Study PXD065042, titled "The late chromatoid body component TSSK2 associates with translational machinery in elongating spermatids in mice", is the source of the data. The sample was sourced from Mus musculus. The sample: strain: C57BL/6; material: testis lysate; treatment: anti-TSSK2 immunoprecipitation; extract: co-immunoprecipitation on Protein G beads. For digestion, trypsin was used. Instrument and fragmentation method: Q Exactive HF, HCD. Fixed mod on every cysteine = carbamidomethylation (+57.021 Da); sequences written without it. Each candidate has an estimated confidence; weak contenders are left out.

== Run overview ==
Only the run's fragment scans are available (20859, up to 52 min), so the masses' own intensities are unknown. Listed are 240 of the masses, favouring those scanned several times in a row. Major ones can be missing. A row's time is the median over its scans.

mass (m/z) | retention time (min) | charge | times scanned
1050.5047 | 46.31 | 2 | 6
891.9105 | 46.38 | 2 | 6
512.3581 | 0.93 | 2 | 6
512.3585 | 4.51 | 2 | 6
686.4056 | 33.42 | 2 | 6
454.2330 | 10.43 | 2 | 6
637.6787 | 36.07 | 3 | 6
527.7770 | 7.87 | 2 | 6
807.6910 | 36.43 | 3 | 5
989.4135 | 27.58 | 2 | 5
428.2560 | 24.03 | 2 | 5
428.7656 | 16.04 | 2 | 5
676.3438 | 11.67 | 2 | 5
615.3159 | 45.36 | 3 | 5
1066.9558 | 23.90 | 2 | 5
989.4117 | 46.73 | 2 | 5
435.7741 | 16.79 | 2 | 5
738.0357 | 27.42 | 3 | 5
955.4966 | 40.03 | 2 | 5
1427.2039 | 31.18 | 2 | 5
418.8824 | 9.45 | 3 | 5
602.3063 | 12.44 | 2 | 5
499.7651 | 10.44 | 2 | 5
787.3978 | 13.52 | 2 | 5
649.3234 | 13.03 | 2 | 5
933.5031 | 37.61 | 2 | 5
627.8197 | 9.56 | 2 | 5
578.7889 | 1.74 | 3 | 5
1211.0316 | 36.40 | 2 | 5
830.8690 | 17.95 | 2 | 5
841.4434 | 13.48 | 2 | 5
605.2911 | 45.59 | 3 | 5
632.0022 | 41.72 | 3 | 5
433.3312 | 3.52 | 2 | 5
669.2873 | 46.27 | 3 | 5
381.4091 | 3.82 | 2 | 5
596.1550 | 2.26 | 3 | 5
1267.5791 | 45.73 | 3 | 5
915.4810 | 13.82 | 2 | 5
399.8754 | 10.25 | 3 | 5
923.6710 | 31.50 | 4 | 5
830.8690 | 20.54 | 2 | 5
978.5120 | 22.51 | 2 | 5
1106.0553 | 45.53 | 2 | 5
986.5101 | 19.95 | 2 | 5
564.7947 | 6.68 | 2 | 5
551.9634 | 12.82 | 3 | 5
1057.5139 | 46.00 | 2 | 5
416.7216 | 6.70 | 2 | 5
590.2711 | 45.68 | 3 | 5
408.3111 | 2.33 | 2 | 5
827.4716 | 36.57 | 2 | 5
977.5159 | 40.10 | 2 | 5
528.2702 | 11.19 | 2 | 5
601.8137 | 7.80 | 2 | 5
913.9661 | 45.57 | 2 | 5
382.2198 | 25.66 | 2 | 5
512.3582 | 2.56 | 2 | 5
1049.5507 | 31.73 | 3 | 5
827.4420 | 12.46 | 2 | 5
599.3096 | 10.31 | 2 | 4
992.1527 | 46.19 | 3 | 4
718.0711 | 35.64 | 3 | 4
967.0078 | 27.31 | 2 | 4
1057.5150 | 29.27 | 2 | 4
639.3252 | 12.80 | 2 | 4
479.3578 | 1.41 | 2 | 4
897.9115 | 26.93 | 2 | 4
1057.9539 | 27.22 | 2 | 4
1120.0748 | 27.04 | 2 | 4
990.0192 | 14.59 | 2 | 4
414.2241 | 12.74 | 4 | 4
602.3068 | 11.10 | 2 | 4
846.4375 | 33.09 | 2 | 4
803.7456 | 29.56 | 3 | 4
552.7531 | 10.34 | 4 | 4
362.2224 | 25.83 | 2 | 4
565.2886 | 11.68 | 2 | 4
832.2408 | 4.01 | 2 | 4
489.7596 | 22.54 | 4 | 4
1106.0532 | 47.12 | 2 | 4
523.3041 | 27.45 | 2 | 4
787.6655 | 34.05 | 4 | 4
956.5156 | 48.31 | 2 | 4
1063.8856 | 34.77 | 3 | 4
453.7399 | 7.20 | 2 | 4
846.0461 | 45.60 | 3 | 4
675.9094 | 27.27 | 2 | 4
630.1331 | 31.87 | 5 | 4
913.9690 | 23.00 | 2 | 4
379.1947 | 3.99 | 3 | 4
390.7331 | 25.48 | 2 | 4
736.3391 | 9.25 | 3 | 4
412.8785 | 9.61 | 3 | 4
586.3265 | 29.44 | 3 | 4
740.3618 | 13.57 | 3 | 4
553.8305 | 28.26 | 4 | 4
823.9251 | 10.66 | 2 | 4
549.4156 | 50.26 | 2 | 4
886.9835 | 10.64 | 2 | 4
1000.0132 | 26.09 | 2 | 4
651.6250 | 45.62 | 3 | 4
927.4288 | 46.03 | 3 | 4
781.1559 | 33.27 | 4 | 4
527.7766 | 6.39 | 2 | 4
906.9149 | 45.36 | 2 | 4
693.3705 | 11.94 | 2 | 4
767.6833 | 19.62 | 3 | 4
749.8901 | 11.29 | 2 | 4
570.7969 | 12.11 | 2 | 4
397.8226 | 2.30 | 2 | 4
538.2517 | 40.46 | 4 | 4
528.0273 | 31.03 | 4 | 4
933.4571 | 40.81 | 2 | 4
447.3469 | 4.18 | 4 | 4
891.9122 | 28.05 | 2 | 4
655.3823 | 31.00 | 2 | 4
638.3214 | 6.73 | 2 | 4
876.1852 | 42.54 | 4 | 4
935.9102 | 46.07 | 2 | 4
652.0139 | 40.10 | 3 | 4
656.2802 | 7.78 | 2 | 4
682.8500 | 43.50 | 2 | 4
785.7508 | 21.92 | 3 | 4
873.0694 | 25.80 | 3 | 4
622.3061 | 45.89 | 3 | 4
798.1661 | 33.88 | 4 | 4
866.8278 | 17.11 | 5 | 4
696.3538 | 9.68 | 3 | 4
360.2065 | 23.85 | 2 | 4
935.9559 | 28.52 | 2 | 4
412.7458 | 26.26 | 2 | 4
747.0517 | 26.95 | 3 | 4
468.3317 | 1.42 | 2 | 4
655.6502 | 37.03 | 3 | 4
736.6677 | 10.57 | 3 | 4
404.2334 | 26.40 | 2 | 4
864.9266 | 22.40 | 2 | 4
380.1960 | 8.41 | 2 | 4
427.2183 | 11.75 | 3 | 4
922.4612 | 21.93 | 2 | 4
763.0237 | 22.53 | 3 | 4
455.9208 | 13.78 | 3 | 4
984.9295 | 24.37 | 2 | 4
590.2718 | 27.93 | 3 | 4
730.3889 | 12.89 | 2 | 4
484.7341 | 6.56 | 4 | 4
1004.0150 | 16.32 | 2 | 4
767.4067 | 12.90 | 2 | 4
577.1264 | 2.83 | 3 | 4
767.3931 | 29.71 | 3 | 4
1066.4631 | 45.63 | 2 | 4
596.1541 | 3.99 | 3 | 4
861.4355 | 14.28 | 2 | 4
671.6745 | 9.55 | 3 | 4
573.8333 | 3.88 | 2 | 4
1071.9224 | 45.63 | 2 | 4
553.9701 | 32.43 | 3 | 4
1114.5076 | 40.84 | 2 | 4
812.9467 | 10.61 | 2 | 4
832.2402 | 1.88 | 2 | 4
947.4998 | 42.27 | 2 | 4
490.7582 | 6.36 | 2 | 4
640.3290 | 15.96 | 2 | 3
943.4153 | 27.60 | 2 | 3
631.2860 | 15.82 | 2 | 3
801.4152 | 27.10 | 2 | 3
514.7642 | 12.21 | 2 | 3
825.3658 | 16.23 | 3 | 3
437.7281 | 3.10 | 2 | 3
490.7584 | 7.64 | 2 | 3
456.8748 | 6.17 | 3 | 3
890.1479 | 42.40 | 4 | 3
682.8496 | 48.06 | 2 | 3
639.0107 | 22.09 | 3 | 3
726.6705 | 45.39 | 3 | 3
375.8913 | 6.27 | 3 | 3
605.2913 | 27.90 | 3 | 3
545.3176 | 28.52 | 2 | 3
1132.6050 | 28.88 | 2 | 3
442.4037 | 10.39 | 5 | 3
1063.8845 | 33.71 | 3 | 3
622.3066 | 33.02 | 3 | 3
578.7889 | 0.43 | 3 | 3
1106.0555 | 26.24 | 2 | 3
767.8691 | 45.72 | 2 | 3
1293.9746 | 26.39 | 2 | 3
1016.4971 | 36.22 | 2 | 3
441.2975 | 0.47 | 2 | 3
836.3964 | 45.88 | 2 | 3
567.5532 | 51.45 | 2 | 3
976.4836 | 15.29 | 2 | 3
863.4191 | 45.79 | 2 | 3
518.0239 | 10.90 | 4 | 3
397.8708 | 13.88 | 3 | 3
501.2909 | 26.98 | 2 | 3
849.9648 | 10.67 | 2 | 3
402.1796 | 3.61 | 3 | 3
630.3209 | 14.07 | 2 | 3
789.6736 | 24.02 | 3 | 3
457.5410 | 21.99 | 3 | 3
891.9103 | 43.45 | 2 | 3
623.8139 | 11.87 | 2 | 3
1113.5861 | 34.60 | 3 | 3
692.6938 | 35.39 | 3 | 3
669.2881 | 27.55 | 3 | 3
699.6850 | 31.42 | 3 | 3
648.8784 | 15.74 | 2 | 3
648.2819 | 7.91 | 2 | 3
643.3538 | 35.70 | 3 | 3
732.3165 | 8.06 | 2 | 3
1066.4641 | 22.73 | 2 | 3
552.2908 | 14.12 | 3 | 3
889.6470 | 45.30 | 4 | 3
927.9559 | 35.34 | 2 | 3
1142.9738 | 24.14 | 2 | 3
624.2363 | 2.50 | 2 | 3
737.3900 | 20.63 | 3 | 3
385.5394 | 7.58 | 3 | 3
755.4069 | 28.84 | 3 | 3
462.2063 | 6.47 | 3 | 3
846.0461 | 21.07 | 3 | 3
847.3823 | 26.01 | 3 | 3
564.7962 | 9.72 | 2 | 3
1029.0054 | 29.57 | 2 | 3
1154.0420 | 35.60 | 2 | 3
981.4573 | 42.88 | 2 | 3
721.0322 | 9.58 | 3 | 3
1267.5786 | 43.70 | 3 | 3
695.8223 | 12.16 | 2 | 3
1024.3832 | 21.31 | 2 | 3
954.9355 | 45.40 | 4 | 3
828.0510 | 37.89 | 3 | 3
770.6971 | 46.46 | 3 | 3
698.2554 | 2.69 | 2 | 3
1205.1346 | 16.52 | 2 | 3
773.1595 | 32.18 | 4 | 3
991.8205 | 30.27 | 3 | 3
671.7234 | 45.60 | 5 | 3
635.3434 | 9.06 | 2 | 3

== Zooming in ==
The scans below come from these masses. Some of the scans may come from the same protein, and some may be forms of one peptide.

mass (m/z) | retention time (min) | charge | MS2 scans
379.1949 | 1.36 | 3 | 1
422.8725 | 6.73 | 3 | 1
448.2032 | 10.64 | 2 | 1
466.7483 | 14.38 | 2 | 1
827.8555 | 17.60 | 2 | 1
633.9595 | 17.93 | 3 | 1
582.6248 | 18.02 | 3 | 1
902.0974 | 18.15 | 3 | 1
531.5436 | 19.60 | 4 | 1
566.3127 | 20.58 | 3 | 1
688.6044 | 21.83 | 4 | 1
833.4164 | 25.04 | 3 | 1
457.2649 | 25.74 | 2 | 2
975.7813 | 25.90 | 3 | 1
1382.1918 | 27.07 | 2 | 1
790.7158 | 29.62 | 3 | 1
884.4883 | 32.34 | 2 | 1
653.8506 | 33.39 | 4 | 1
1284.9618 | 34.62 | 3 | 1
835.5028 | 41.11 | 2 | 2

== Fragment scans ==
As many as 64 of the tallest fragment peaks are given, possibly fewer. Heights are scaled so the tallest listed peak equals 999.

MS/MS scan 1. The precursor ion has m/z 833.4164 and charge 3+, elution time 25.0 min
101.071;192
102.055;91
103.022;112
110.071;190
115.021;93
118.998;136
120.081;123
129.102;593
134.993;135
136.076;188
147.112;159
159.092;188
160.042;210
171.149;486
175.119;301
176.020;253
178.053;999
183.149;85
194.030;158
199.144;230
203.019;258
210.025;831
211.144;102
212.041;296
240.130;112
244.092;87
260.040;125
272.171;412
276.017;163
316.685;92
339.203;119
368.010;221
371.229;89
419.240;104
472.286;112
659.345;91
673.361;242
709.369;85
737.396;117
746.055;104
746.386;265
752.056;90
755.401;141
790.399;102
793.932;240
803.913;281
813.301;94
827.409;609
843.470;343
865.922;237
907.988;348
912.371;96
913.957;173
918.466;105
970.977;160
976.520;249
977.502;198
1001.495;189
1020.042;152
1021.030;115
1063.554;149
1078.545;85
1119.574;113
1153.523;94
ID: EDQSSHEVLQPLLSSSEGRPFR (very high, 99%)
Source protein: HECT domain E3 ubiquitin protein ligase 4 (Hectd4, E9Q2E4)
Fragment matches:
175.119 y1
419.240 y3
316.685 y5²⁺
673.361 y12²⁺
737.396 y13²⁺
793.932 y14²⁺
843.470 y15²⁺
907.988 y16²⁺
976.520 y17²⁺
1020.042 y18²⁺
1063.554 y19²⁺
709.369 y19³⁺
752.056 y20³⁺
790.399 y21³⁺
813.301 b7
912.371 b8
1153.523 b10
102.055 a1
827.409 prec-H2O³⁺
339.203 int LQP
101.071 immonium Q
110.071 immonium H
120.081 immonium F

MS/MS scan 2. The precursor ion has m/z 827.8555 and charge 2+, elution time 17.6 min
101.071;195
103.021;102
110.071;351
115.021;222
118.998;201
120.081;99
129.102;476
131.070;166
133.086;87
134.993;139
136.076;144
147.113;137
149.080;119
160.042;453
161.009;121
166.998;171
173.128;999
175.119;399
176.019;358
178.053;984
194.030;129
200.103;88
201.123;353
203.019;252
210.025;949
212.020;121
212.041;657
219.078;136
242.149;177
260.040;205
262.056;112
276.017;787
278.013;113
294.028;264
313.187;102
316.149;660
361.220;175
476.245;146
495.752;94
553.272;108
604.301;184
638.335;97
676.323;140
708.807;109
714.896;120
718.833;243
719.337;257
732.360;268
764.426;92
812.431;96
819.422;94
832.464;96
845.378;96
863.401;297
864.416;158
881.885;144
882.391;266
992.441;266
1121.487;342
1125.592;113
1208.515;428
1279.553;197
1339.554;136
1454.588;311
ID: TVDMSEEMQQDSVR (very high, 99%)
Source protein: a variant or close relative of Dynein light chain 1, cytoplasmic (Dynll1, P63168)
Fragment matches:
175.119 y1
361.220 y3
476.245 y4
604.301 y5
732.360 y6
863.401 y7
992.441 y8
1121.487 y9
1208.515 y10
1339.554 y11
1454.588 y12
201.123 b2
316.149 b3
173.128 a2
101.071 immonium Q

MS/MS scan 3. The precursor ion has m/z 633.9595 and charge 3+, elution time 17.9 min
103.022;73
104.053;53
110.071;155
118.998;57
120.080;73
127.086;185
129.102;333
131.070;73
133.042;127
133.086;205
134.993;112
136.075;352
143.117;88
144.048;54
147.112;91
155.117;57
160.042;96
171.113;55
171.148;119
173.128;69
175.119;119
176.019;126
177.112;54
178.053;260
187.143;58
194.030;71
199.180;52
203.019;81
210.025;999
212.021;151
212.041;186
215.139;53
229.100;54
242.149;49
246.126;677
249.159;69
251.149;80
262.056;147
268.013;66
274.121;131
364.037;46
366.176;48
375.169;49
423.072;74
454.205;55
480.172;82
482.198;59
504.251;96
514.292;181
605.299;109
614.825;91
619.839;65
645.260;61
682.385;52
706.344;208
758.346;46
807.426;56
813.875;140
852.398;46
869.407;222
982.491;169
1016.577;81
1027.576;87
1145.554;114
ID: CLTADGHYLYTTNSAGR (very high, 99%)
Source protein: HECT domain E3 ubiquitin protein ligase 4 (Hectd4, E9Q2E4)
Fragment matches:
175.119 y1
504.251 y5
605.299 y6
706.344 y7
869.407 y8
982.491 y9
1145.554 y10
813.875 y15²⁺
274.121 b2
375.169 b3
133.042 a1
246.126 a2
110.071 immonium H
136.075 immonium Y

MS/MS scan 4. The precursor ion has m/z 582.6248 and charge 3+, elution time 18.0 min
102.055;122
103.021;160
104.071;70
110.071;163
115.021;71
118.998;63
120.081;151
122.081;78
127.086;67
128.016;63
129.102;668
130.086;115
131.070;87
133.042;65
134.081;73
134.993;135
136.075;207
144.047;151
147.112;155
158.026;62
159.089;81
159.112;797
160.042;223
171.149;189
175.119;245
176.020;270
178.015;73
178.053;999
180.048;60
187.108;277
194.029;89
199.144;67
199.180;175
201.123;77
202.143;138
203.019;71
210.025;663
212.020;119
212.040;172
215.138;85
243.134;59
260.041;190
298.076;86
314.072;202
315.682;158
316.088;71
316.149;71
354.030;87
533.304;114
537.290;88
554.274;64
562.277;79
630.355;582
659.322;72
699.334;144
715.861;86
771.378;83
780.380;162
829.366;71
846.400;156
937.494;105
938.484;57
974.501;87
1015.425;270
ID: SVELEDVKFHQCVR (very high, 99%)
Source protein: AP-1 complex subunit mu-1 (Ap1m1, P35585) (or a close relative)
Fragment matches:
175.119 y1
562.277 y4
699.334 y5
846.400 y6
974.501 y7
537.290 y8²⁺
659.322 y10²⁺
715.861 y11²⁺
780.380 y12²⁺
187.108 b2
316.149 b3
829.366 y6-NH3
771.378 y12-H2O²⁺
159.112 a2
102.055 immonium E
110.071 immonium H
120.081 immonium F
133.042 immonium C(cam)

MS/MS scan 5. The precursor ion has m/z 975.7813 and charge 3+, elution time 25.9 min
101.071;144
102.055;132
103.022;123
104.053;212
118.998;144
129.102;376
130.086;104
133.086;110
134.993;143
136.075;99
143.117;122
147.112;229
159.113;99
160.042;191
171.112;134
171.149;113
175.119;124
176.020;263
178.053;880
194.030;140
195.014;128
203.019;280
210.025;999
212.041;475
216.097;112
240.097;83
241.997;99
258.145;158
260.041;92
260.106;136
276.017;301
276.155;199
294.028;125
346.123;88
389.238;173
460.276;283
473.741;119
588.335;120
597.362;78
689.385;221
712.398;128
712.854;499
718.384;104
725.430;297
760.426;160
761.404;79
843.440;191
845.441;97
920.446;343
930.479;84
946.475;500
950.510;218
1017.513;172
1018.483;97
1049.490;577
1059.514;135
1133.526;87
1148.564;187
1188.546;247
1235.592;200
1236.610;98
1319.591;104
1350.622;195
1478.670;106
ID: AVIKNADMSEEMQQDSVECATQALEK (very high, 99%)
Source protein: Dynein light chain 1, cytoplasmic (Dynll1, P63168)
Fragment matches:
147.112 y1
276.155 y2
389.238 y3
460.276 y4
588.335 y5
689.385 y6
760.426 y7
920.446 y8
1049.490 y9
1148.564 y10
1235.592 y11
1350.622 y12
1478.670 y13
171.112 b2
712.398 b7
843.440 b8
930.479 b9
1059.514 b10
1188.546 b11
1319.591 b12
129.102 y1-H2O
130.086 y1-NH3
258.145 y2-H2O
143.117 a2
346.123 int SEE
101.071 immonium Q
102.055 immonium E
104.053 immonium M

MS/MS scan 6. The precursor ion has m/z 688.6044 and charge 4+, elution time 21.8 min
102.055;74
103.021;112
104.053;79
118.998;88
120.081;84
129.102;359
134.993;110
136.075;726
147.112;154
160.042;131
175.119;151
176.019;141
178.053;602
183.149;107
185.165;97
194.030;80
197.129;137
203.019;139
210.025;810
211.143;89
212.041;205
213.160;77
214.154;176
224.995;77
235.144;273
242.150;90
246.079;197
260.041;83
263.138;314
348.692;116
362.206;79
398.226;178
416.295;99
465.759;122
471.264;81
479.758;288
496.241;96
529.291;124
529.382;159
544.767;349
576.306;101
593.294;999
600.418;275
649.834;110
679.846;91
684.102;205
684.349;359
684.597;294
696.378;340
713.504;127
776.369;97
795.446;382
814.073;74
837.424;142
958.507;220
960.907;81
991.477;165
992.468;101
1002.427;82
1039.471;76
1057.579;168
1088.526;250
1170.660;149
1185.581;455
ID: QLALEEQHEREGSGDEETLALLKR (high, 90%)
Source protein: HECT domain E3 ubiquitin protein ligase 4 (Hectd4, E9Q2E4)
Fragment matches:
175.119 y1
416.295 y3
529.382 y4
600.418 y5
713.504 y6
837.424 y22³⁺
242.150 b2
684.349 b6
960.907 b17-NH3²⁺
214.154 a2
684.102 prec-H2O⁴⁺
102.055 immonium E

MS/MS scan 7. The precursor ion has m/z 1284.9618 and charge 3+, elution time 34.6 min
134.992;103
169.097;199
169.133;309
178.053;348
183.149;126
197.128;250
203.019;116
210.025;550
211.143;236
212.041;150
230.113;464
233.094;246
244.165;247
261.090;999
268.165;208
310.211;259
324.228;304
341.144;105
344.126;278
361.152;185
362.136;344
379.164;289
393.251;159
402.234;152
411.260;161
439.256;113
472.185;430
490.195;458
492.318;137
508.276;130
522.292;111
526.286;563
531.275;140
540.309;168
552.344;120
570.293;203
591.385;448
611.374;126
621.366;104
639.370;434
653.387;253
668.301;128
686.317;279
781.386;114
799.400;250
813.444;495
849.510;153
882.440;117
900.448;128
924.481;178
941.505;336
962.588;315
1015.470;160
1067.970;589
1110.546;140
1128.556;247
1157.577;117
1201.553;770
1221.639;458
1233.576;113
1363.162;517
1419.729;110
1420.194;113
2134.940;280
ID: METQPVLTDLPLLPAVPMAGDCSSTATDQPGKESAPK (high, 90%)
Source protein: Leucine-rich repeat-containing protein 46 (Lrrc46, Q9DAP0)
Fragment matches:
244.165 y2
402.234 y4
531.275 y5
813.444 y8
941.505 y9
1157.577 y11
2134.940 y21
1067.970 y21²⁺
1201.553 y24²⁺
1363.162 y27²⁺
261.090 b2
362.136 b3
490.195 b4
686.317 b6
799.400 b7
900.448 b8
1015.470 b9
1128.556 b10
924.481 y9-NH3
570.293 y11-H2O²⁺
344.126 b3-H2O
472.185 b4-H2O
668.301 b6-H2O
781.386 b7-H2O
882.440 b8-H2O
1110.546 b10-H2O
233.094 a2
169.097 int PA
169.133 int PV-CO
183.149 int LP-CO
197.128 int PV
211.143 int LP
230.113 int TQ
268.165 int PAV
310.211 int PVL
324.228 int LPL
341.144 int DQP
411.260 int PVLT
439.256 int DLPL
492.318 int PLLPA
526.286 int PVLTD
591.385 int PLLPAV
639.370 int PVLTDL

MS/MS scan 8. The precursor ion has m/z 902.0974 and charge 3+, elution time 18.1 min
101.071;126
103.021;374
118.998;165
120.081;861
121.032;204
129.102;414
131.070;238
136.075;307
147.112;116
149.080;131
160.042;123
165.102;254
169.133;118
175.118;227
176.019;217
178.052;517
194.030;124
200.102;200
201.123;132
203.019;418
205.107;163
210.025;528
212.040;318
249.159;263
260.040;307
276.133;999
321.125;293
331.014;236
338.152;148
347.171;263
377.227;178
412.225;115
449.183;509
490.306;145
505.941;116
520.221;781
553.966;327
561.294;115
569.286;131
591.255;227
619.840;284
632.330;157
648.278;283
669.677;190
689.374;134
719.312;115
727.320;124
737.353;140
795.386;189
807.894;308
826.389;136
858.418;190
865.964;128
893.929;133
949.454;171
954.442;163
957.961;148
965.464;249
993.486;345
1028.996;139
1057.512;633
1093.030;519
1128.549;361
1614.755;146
ID: [+42.0106]-MFQAAGAAQATPSHEAKGSSGSSTVQR (high, 90%)
Source protein: LIM domain-containing protein 2 (Limd2, Q8BGB5)
Fragment matches:
175.118 y1
965.464 y10
807.894 y16²⁺
858.418 y17²⁺
893.929 y18²⁺
957.961 y19²⁺
993.486 y20²⁺
1028.996 y21²⁺
1057.512 y22²⁺
1093.030 y23²⁺
1128.549 y24²⁺
795.386 y25³⁺
321.125 b2
449.183 b3
520.221 b4
591.255 b5
648.278 b6
719.312 b7
949.454 y19-NH3²⁺
200.102 int AAG
347.171 int FQA
101.071 immonium Q
120.081 immonium F

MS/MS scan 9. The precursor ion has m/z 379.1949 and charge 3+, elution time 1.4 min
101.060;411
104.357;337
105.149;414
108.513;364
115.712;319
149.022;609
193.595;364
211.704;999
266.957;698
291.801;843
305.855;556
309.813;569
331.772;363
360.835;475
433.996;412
ID: KPCVSTCKR (low, 60%)
Source protein: Putative transcription factor Ovo-like 1 (Ovol1, Q9WTJ2), if the peptide is right
Fragment matches:
193.595 b3²⁺

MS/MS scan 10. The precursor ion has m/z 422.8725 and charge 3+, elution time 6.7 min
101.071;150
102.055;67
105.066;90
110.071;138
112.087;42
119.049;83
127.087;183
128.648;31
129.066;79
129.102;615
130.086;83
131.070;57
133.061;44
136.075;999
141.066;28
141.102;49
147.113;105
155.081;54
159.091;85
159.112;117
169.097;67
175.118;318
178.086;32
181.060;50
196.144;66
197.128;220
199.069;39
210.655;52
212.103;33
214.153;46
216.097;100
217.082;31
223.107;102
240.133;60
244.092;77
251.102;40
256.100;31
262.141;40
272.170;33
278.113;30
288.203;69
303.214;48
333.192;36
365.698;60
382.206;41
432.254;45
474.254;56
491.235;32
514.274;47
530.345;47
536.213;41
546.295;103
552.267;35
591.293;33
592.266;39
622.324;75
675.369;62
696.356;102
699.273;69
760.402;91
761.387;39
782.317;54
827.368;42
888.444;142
ID: YSQQDDNKIR (very high, 99%)
Source protein: Coiled-coil domain-containing protein 39 (Ccdc39, Q9D5Y1)
Fragment matches:
175.118 y1
288.203 y2
530.345 y4
760.402 y6
888.444 y7
552.267 y9²⁺
251.102 b2
223.107 a2
101.071 immonium Q
112.087 immonium R-NH3
136.075 immonium Y

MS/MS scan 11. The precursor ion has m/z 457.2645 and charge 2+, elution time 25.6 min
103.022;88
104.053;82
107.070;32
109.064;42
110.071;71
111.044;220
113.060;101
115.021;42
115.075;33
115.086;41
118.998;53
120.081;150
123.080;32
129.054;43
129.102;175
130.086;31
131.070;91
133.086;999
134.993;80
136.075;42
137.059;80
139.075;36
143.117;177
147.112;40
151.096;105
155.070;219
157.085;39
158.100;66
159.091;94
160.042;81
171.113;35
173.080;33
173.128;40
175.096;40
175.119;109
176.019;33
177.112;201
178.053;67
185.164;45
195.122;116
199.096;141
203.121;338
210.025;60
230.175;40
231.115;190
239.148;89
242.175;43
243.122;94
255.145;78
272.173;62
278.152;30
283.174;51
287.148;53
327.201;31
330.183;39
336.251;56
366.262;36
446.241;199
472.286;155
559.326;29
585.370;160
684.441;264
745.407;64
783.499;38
ID: DRGLSIPR (high, 90%)
Source protein: U6 snRNA-associated Sm-like protein LSm1 (Lsm1, Q8VC85)
Fragment matches:
175.119 y1
272.173 y2
472.286 y4
585.370 y5
255.145 y2-NH3

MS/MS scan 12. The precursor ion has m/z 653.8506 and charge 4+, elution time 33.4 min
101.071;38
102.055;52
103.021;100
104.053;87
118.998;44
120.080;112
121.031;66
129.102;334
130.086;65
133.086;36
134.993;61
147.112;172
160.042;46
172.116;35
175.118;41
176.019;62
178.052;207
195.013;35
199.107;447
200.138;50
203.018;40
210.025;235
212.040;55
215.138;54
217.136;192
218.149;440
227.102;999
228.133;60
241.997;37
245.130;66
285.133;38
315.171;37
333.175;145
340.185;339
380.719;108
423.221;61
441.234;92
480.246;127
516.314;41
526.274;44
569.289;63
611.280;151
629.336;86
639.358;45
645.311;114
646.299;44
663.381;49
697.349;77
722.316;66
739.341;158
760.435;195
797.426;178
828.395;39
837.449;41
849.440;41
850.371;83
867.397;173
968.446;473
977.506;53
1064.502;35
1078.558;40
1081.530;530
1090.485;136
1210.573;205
ID: MLEEKEEPGFLTGLKIPAPWAAGK (low, 60%)
Source protein: HECT domain E3 ubiquitin protein ligase 4 (Hectd4, E9Q2E4), if the peptide is right
Fragment matches:
147.112 y1
629.336 y6
315.171 y6²⁺
797.426 y8
245.130 b2
129.102 y1-H2O
130.086 y1-NH3
217.136 a2
102.055 immonium E
104.053 immonium M
120.080 immonium F

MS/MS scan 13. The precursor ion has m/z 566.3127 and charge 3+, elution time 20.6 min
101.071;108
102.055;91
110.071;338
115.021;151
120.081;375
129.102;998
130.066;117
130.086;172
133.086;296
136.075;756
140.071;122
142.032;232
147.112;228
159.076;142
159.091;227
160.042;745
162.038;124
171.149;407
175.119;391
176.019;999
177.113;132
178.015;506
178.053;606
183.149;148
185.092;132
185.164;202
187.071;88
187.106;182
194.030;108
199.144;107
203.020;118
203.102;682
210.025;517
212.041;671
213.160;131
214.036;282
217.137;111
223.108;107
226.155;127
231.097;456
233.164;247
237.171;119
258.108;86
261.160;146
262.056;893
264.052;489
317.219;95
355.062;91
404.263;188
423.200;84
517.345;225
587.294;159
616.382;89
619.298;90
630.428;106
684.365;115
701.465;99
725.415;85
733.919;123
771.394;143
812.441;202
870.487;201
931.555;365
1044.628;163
ID: TEEGVHITEALITKR (very high, 99%)
Source protein: Leucine-rich repeat-containing protein 46 (Lrrc46, Q9DAP0)
Fragment matches:
175.119 y1
404.263 y3
517.345 y4
630.428 y5
701.465 y6
931.555 y8
733.919 y13²⁺
231.097 b2
203.102 a2
102.055 immonium E
110.071 immonium H

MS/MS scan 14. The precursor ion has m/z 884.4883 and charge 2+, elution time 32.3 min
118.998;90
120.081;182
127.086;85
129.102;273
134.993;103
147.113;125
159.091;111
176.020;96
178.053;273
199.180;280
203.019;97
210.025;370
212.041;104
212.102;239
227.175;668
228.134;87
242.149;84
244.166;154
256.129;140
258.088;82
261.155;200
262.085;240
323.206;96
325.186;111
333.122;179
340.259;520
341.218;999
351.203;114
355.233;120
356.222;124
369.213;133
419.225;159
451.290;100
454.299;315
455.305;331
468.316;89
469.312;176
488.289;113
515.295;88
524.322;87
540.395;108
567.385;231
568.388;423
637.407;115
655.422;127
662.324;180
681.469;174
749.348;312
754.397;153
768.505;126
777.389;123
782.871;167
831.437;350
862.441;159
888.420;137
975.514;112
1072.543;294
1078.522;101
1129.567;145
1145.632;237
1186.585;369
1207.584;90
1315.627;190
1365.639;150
ID: LLLLEGGPGSPSCLLGGK (very high, 99%)
Source protein: HECT domain E3 ubiquitin protein ligase 4 (Hectd4, E9Q2E4)
Fragment matches:
147.113 y1
261.155 y3
831.437 y8
1072.543 y11
1129.567 y12
1186.585 y13
1315.627 y14
227.175 b2
340.259 b3
129.102 y1-H2O
199.180 a2
212.102 int GGP
228.134 int LGG
341.218 int LLGG

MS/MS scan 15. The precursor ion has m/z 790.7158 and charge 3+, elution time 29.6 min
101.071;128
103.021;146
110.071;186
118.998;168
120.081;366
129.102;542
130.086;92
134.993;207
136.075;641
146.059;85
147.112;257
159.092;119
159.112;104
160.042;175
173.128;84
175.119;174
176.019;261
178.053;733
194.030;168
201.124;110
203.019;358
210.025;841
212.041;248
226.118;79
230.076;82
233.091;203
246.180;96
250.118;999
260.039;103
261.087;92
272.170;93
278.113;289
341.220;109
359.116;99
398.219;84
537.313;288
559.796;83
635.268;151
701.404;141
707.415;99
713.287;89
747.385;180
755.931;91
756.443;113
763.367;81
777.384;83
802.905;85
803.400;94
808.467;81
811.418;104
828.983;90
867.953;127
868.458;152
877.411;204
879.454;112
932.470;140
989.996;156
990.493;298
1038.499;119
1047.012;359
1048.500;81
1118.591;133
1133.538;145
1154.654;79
ID: NYNDELQFLDKINKNCWR (very high, 99%)
Source protein: RNA-splicing ligase RtcB homolog (Rtcb, Q99LF4)
Fragment matches:
175.119 y1
635.268 y4
763.367 y5
877.411 y6
990.493 y7
1118.591 y8
559.796 y8²⁺
747.385 y11²⁺
811.418 y12²⁺
867.953 y13²⁺
932.470 y14²⁺
989.996 y15²⁺
1047.012 y16²⁺
278.113 b2
802.905 y12-NH3²⁺
1038.499 y16-NH3²⁺
261.087 b2-NH3
250.118 a2
359.116 int NDE
101.071 immonium Q
120.081 immonium F
136.075 immonium Y
159.092 immonium W
803.400 y12-NH3²⁺ isotope
868.458 y13²⁺ isotope

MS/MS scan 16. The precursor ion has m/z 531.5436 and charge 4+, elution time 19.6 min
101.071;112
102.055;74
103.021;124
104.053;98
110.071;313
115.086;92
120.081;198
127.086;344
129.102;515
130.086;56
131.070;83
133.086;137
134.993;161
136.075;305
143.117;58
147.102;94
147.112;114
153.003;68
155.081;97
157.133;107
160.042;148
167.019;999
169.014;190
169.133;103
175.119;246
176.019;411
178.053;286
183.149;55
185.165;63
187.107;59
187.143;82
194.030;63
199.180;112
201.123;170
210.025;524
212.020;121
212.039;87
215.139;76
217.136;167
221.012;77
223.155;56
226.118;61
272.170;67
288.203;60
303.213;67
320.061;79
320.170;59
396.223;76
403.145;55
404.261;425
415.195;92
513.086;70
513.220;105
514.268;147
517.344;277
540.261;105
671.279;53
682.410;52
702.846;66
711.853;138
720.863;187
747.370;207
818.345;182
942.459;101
Relative to scan 13, the neutral mass is about 426.23 Da heavier. Shared peaks include scan 13's y1, y3 and y4.
ID: AAQRTEEGVHITEALITKR (high, 90%)
Source protein: Leucine-rich repeat-containing protein 46 (Lrrc46, Q9DAP0)
Fragment matches:
175.119 y1
303.213 y2
404.261 y3
517.344 y4
942.459 b9
540.261 b10²⁺
711.853 b13²⁺
747.370 b14²⁺
702.846 b13-H2O²⁺
115.086 a2
101.071 immonium Q
102.055 immonium E
110.071 immonium H

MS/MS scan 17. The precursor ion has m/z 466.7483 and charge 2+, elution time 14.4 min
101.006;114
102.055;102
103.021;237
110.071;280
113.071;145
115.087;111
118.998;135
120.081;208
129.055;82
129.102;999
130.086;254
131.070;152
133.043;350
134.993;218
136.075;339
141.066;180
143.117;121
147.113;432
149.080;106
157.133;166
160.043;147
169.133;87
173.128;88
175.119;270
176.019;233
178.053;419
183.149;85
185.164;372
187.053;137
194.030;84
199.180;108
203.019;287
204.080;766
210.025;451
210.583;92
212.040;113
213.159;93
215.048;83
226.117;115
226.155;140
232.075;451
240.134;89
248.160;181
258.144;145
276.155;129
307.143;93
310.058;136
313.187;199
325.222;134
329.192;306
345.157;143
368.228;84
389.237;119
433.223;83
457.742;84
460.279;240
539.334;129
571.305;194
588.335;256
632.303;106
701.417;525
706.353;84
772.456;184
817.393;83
ID: CAIQALEK (very high, 99%)
Source protein: a variant or close relative of Dynein light chain 1, cytoplasmic (Dynll1, P63168)
Fragment matches:
147.113 y1
276.155 y2
389.237 y3
460.279 y4
588.335 y5
701.417 y6
772.456 y7
232.075 b2
345.157 b3
129.102 y1-H2O
130.086 y1-NH3
258.144 y2-H2O
571.305 y5-NH3
133.043 a1
204.080 a2
457.742 prec-H2O²⁺
313.187 int AIQ
102.055 immonium E

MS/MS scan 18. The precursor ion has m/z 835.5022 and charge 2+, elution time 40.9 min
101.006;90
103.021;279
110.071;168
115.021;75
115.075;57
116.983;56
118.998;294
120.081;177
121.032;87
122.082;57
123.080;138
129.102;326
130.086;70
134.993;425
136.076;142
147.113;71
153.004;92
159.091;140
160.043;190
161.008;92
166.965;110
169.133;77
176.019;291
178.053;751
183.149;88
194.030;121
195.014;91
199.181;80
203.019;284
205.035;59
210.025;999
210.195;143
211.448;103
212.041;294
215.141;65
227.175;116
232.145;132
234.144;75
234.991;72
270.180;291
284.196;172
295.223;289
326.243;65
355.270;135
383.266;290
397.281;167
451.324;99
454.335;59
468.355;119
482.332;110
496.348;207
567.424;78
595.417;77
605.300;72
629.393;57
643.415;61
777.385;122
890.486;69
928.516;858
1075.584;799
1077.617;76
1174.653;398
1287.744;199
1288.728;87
ID: VGLLLVFPLIQSQSR (high, 90%)
Source protein: HECT domain E3 ubiquitin protein ligase 4 (Hectd4, E9Q2E4)
Fragment matches:
605.300 y5
928.516 y8
1075.584 y9
1174.653 y10
1287.744 y11
270.180 b3
383.266 b4
496.348 b5
595.417 b6
129.102 a2
355.270 a4
468.355 a5
567.424 a6
284.196 int GLL
326.243 int LLV
397.281 int GLLL
120.081 immonium F

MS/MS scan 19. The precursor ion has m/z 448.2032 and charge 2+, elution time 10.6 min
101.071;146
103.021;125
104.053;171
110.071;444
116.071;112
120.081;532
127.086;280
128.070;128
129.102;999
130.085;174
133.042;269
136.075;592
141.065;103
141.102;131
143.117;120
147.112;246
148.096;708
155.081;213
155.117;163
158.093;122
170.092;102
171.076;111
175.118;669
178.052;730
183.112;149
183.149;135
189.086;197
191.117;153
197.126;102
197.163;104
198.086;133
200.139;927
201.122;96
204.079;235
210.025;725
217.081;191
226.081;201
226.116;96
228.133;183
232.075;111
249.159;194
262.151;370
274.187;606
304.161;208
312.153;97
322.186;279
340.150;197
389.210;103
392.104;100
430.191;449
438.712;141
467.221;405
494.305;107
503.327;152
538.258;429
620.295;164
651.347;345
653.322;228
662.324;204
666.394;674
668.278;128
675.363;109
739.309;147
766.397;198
ID: CACIDVR with an M+2 precursor (moderate, 75%)
Source protein: HECT domain E3 ubiquitin protein ligase 4 (Hectd4, E9Q2E4), if the peptide is right
Fragment matches:
175.118 y1
274.187 y2
389.210 y3
662.324 y5
232.075 b2
392.104 b3
158.093 y1-NH3
133.042 a1
204.079 a2

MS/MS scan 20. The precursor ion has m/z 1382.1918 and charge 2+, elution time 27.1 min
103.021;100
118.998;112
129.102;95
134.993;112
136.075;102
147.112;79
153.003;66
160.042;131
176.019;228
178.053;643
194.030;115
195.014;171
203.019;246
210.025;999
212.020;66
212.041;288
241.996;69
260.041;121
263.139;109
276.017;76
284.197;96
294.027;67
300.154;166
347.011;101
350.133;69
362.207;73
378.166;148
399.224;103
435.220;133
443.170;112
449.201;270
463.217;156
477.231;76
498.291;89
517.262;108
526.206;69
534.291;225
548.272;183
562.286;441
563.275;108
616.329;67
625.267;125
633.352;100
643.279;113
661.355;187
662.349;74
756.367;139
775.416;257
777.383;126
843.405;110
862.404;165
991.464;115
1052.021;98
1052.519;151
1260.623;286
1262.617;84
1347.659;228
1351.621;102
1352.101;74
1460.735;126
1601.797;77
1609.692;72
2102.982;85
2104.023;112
ID: LADYVVPGCQTVLSPTASEPDTTLTK (high, 90%)
Source protein: HECT domain E3 ubiquitin protein ligase 4 (Hectd4, E9Q2E4)
Fragment matches:
147.112 y1
775.416 y7
1260.623 y12
1347.659 y13
1460.735 y14
1052.021 y20²⁺
300.154 b3
463.217 b4
562.286 b5
661.355 b6
129.102 y1-H2O
435.220 a4
534.291 a5
350.133 int ADY
362.207 int YVV
378.166 int DYV
399.224 int LSPT
443.170 int PGCQ
449.201 int ADYV
477.231 int DYVV
136.075 immonium Y
1052.519 y20²⁺ isotope

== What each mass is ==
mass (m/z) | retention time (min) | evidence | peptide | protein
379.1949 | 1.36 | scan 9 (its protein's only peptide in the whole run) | KPCVSTCKR (uncertain) | Ovol1, if the peptide is right (rests on one peptide)
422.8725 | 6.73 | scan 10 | YSQQDDNKIR | Ccdc39
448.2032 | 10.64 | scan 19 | CACIDVR with an M+2 precursor (uncertain) | Hectd4, if the peptide is right
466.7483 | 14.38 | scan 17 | CAIQALEK | a variant or close relative of Dynll1
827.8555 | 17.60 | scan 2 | TVDMSEEMQQDSVR | a variant or close relative of Dynll1
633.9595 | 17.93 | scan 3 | CLTADGHYLYTTNSAGR | Hectd4
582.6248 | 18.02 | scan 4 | SVELEDVKFHQCVR | Ap1m1 (or a close relative)
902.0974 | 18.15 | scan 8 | [+42.0106]-MFQAAGAAQATPSHEAKGSSGSSTVQR | Limd2
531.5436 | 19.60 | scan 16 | AAQRTEEGVHITEALITKR | Lrrc46
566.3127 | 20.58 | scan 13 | TEEGVHITEALITKR | Lrrc46
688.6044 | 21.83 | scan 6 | QLALEEQHEREGSGDEETLALLKR | Hectd4
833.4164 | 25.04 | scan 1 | EDQSSHEVLQPLLSSSEGRPFR | Hectd4
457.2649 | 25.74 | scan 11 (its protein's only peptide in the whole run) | DRGLSIPR | Lsm1 (rests on one peptide)
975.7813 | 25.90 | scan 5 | AVIKNADMSEEMQQDSVECATQALEK | Dynll1
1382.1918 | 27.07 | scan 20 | LADYVVPGCQTVLSPTASEPDTTLTK | Hectd4
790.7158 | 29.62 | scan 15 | NYNDELQFLDKINKNCWR | Rtcb
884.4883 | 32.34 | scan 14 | LLLLEGGPGSPSCLLGGK | Hectd4
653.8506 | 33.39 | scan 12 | MLEEKEEPGFLTGLKIPAPWAAGK (uncertain) | Hectd4, if the peptide is right
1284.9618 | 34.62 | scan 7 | METQPVLTDLPLLPAVPMAGDCSSTATDQPGKESAPK | Lrrc46
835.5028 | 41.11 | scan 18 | VGLLLVFPLIQSQSR | Hectd4

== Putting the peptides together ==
- Scans 1, 3, 6, 14, 18 and 20: 6 peptides of HECT domain E3 ubiquitin protein ligase 4 (Hectd4, E9Q2E4). These scans cover residues 109-132, 148-162, 266-283, 315-331, 1903-1928 and 1960-1981 of its 4418 residues. Scans 12 and 19 may belong here too.
- Scans 2, 5 and 17: 3 peptides of Dynein light chain 1, cytoplasmic (Dynll1, P63168) or of its close relatives.
- Scans 7, 13 and 16: 3 peptides of Leucine-rich repeat-containing protein 46 (Lrrc46, Q9DAP0). These scans cover residues 11-29 and 232-268 of its 323 residues.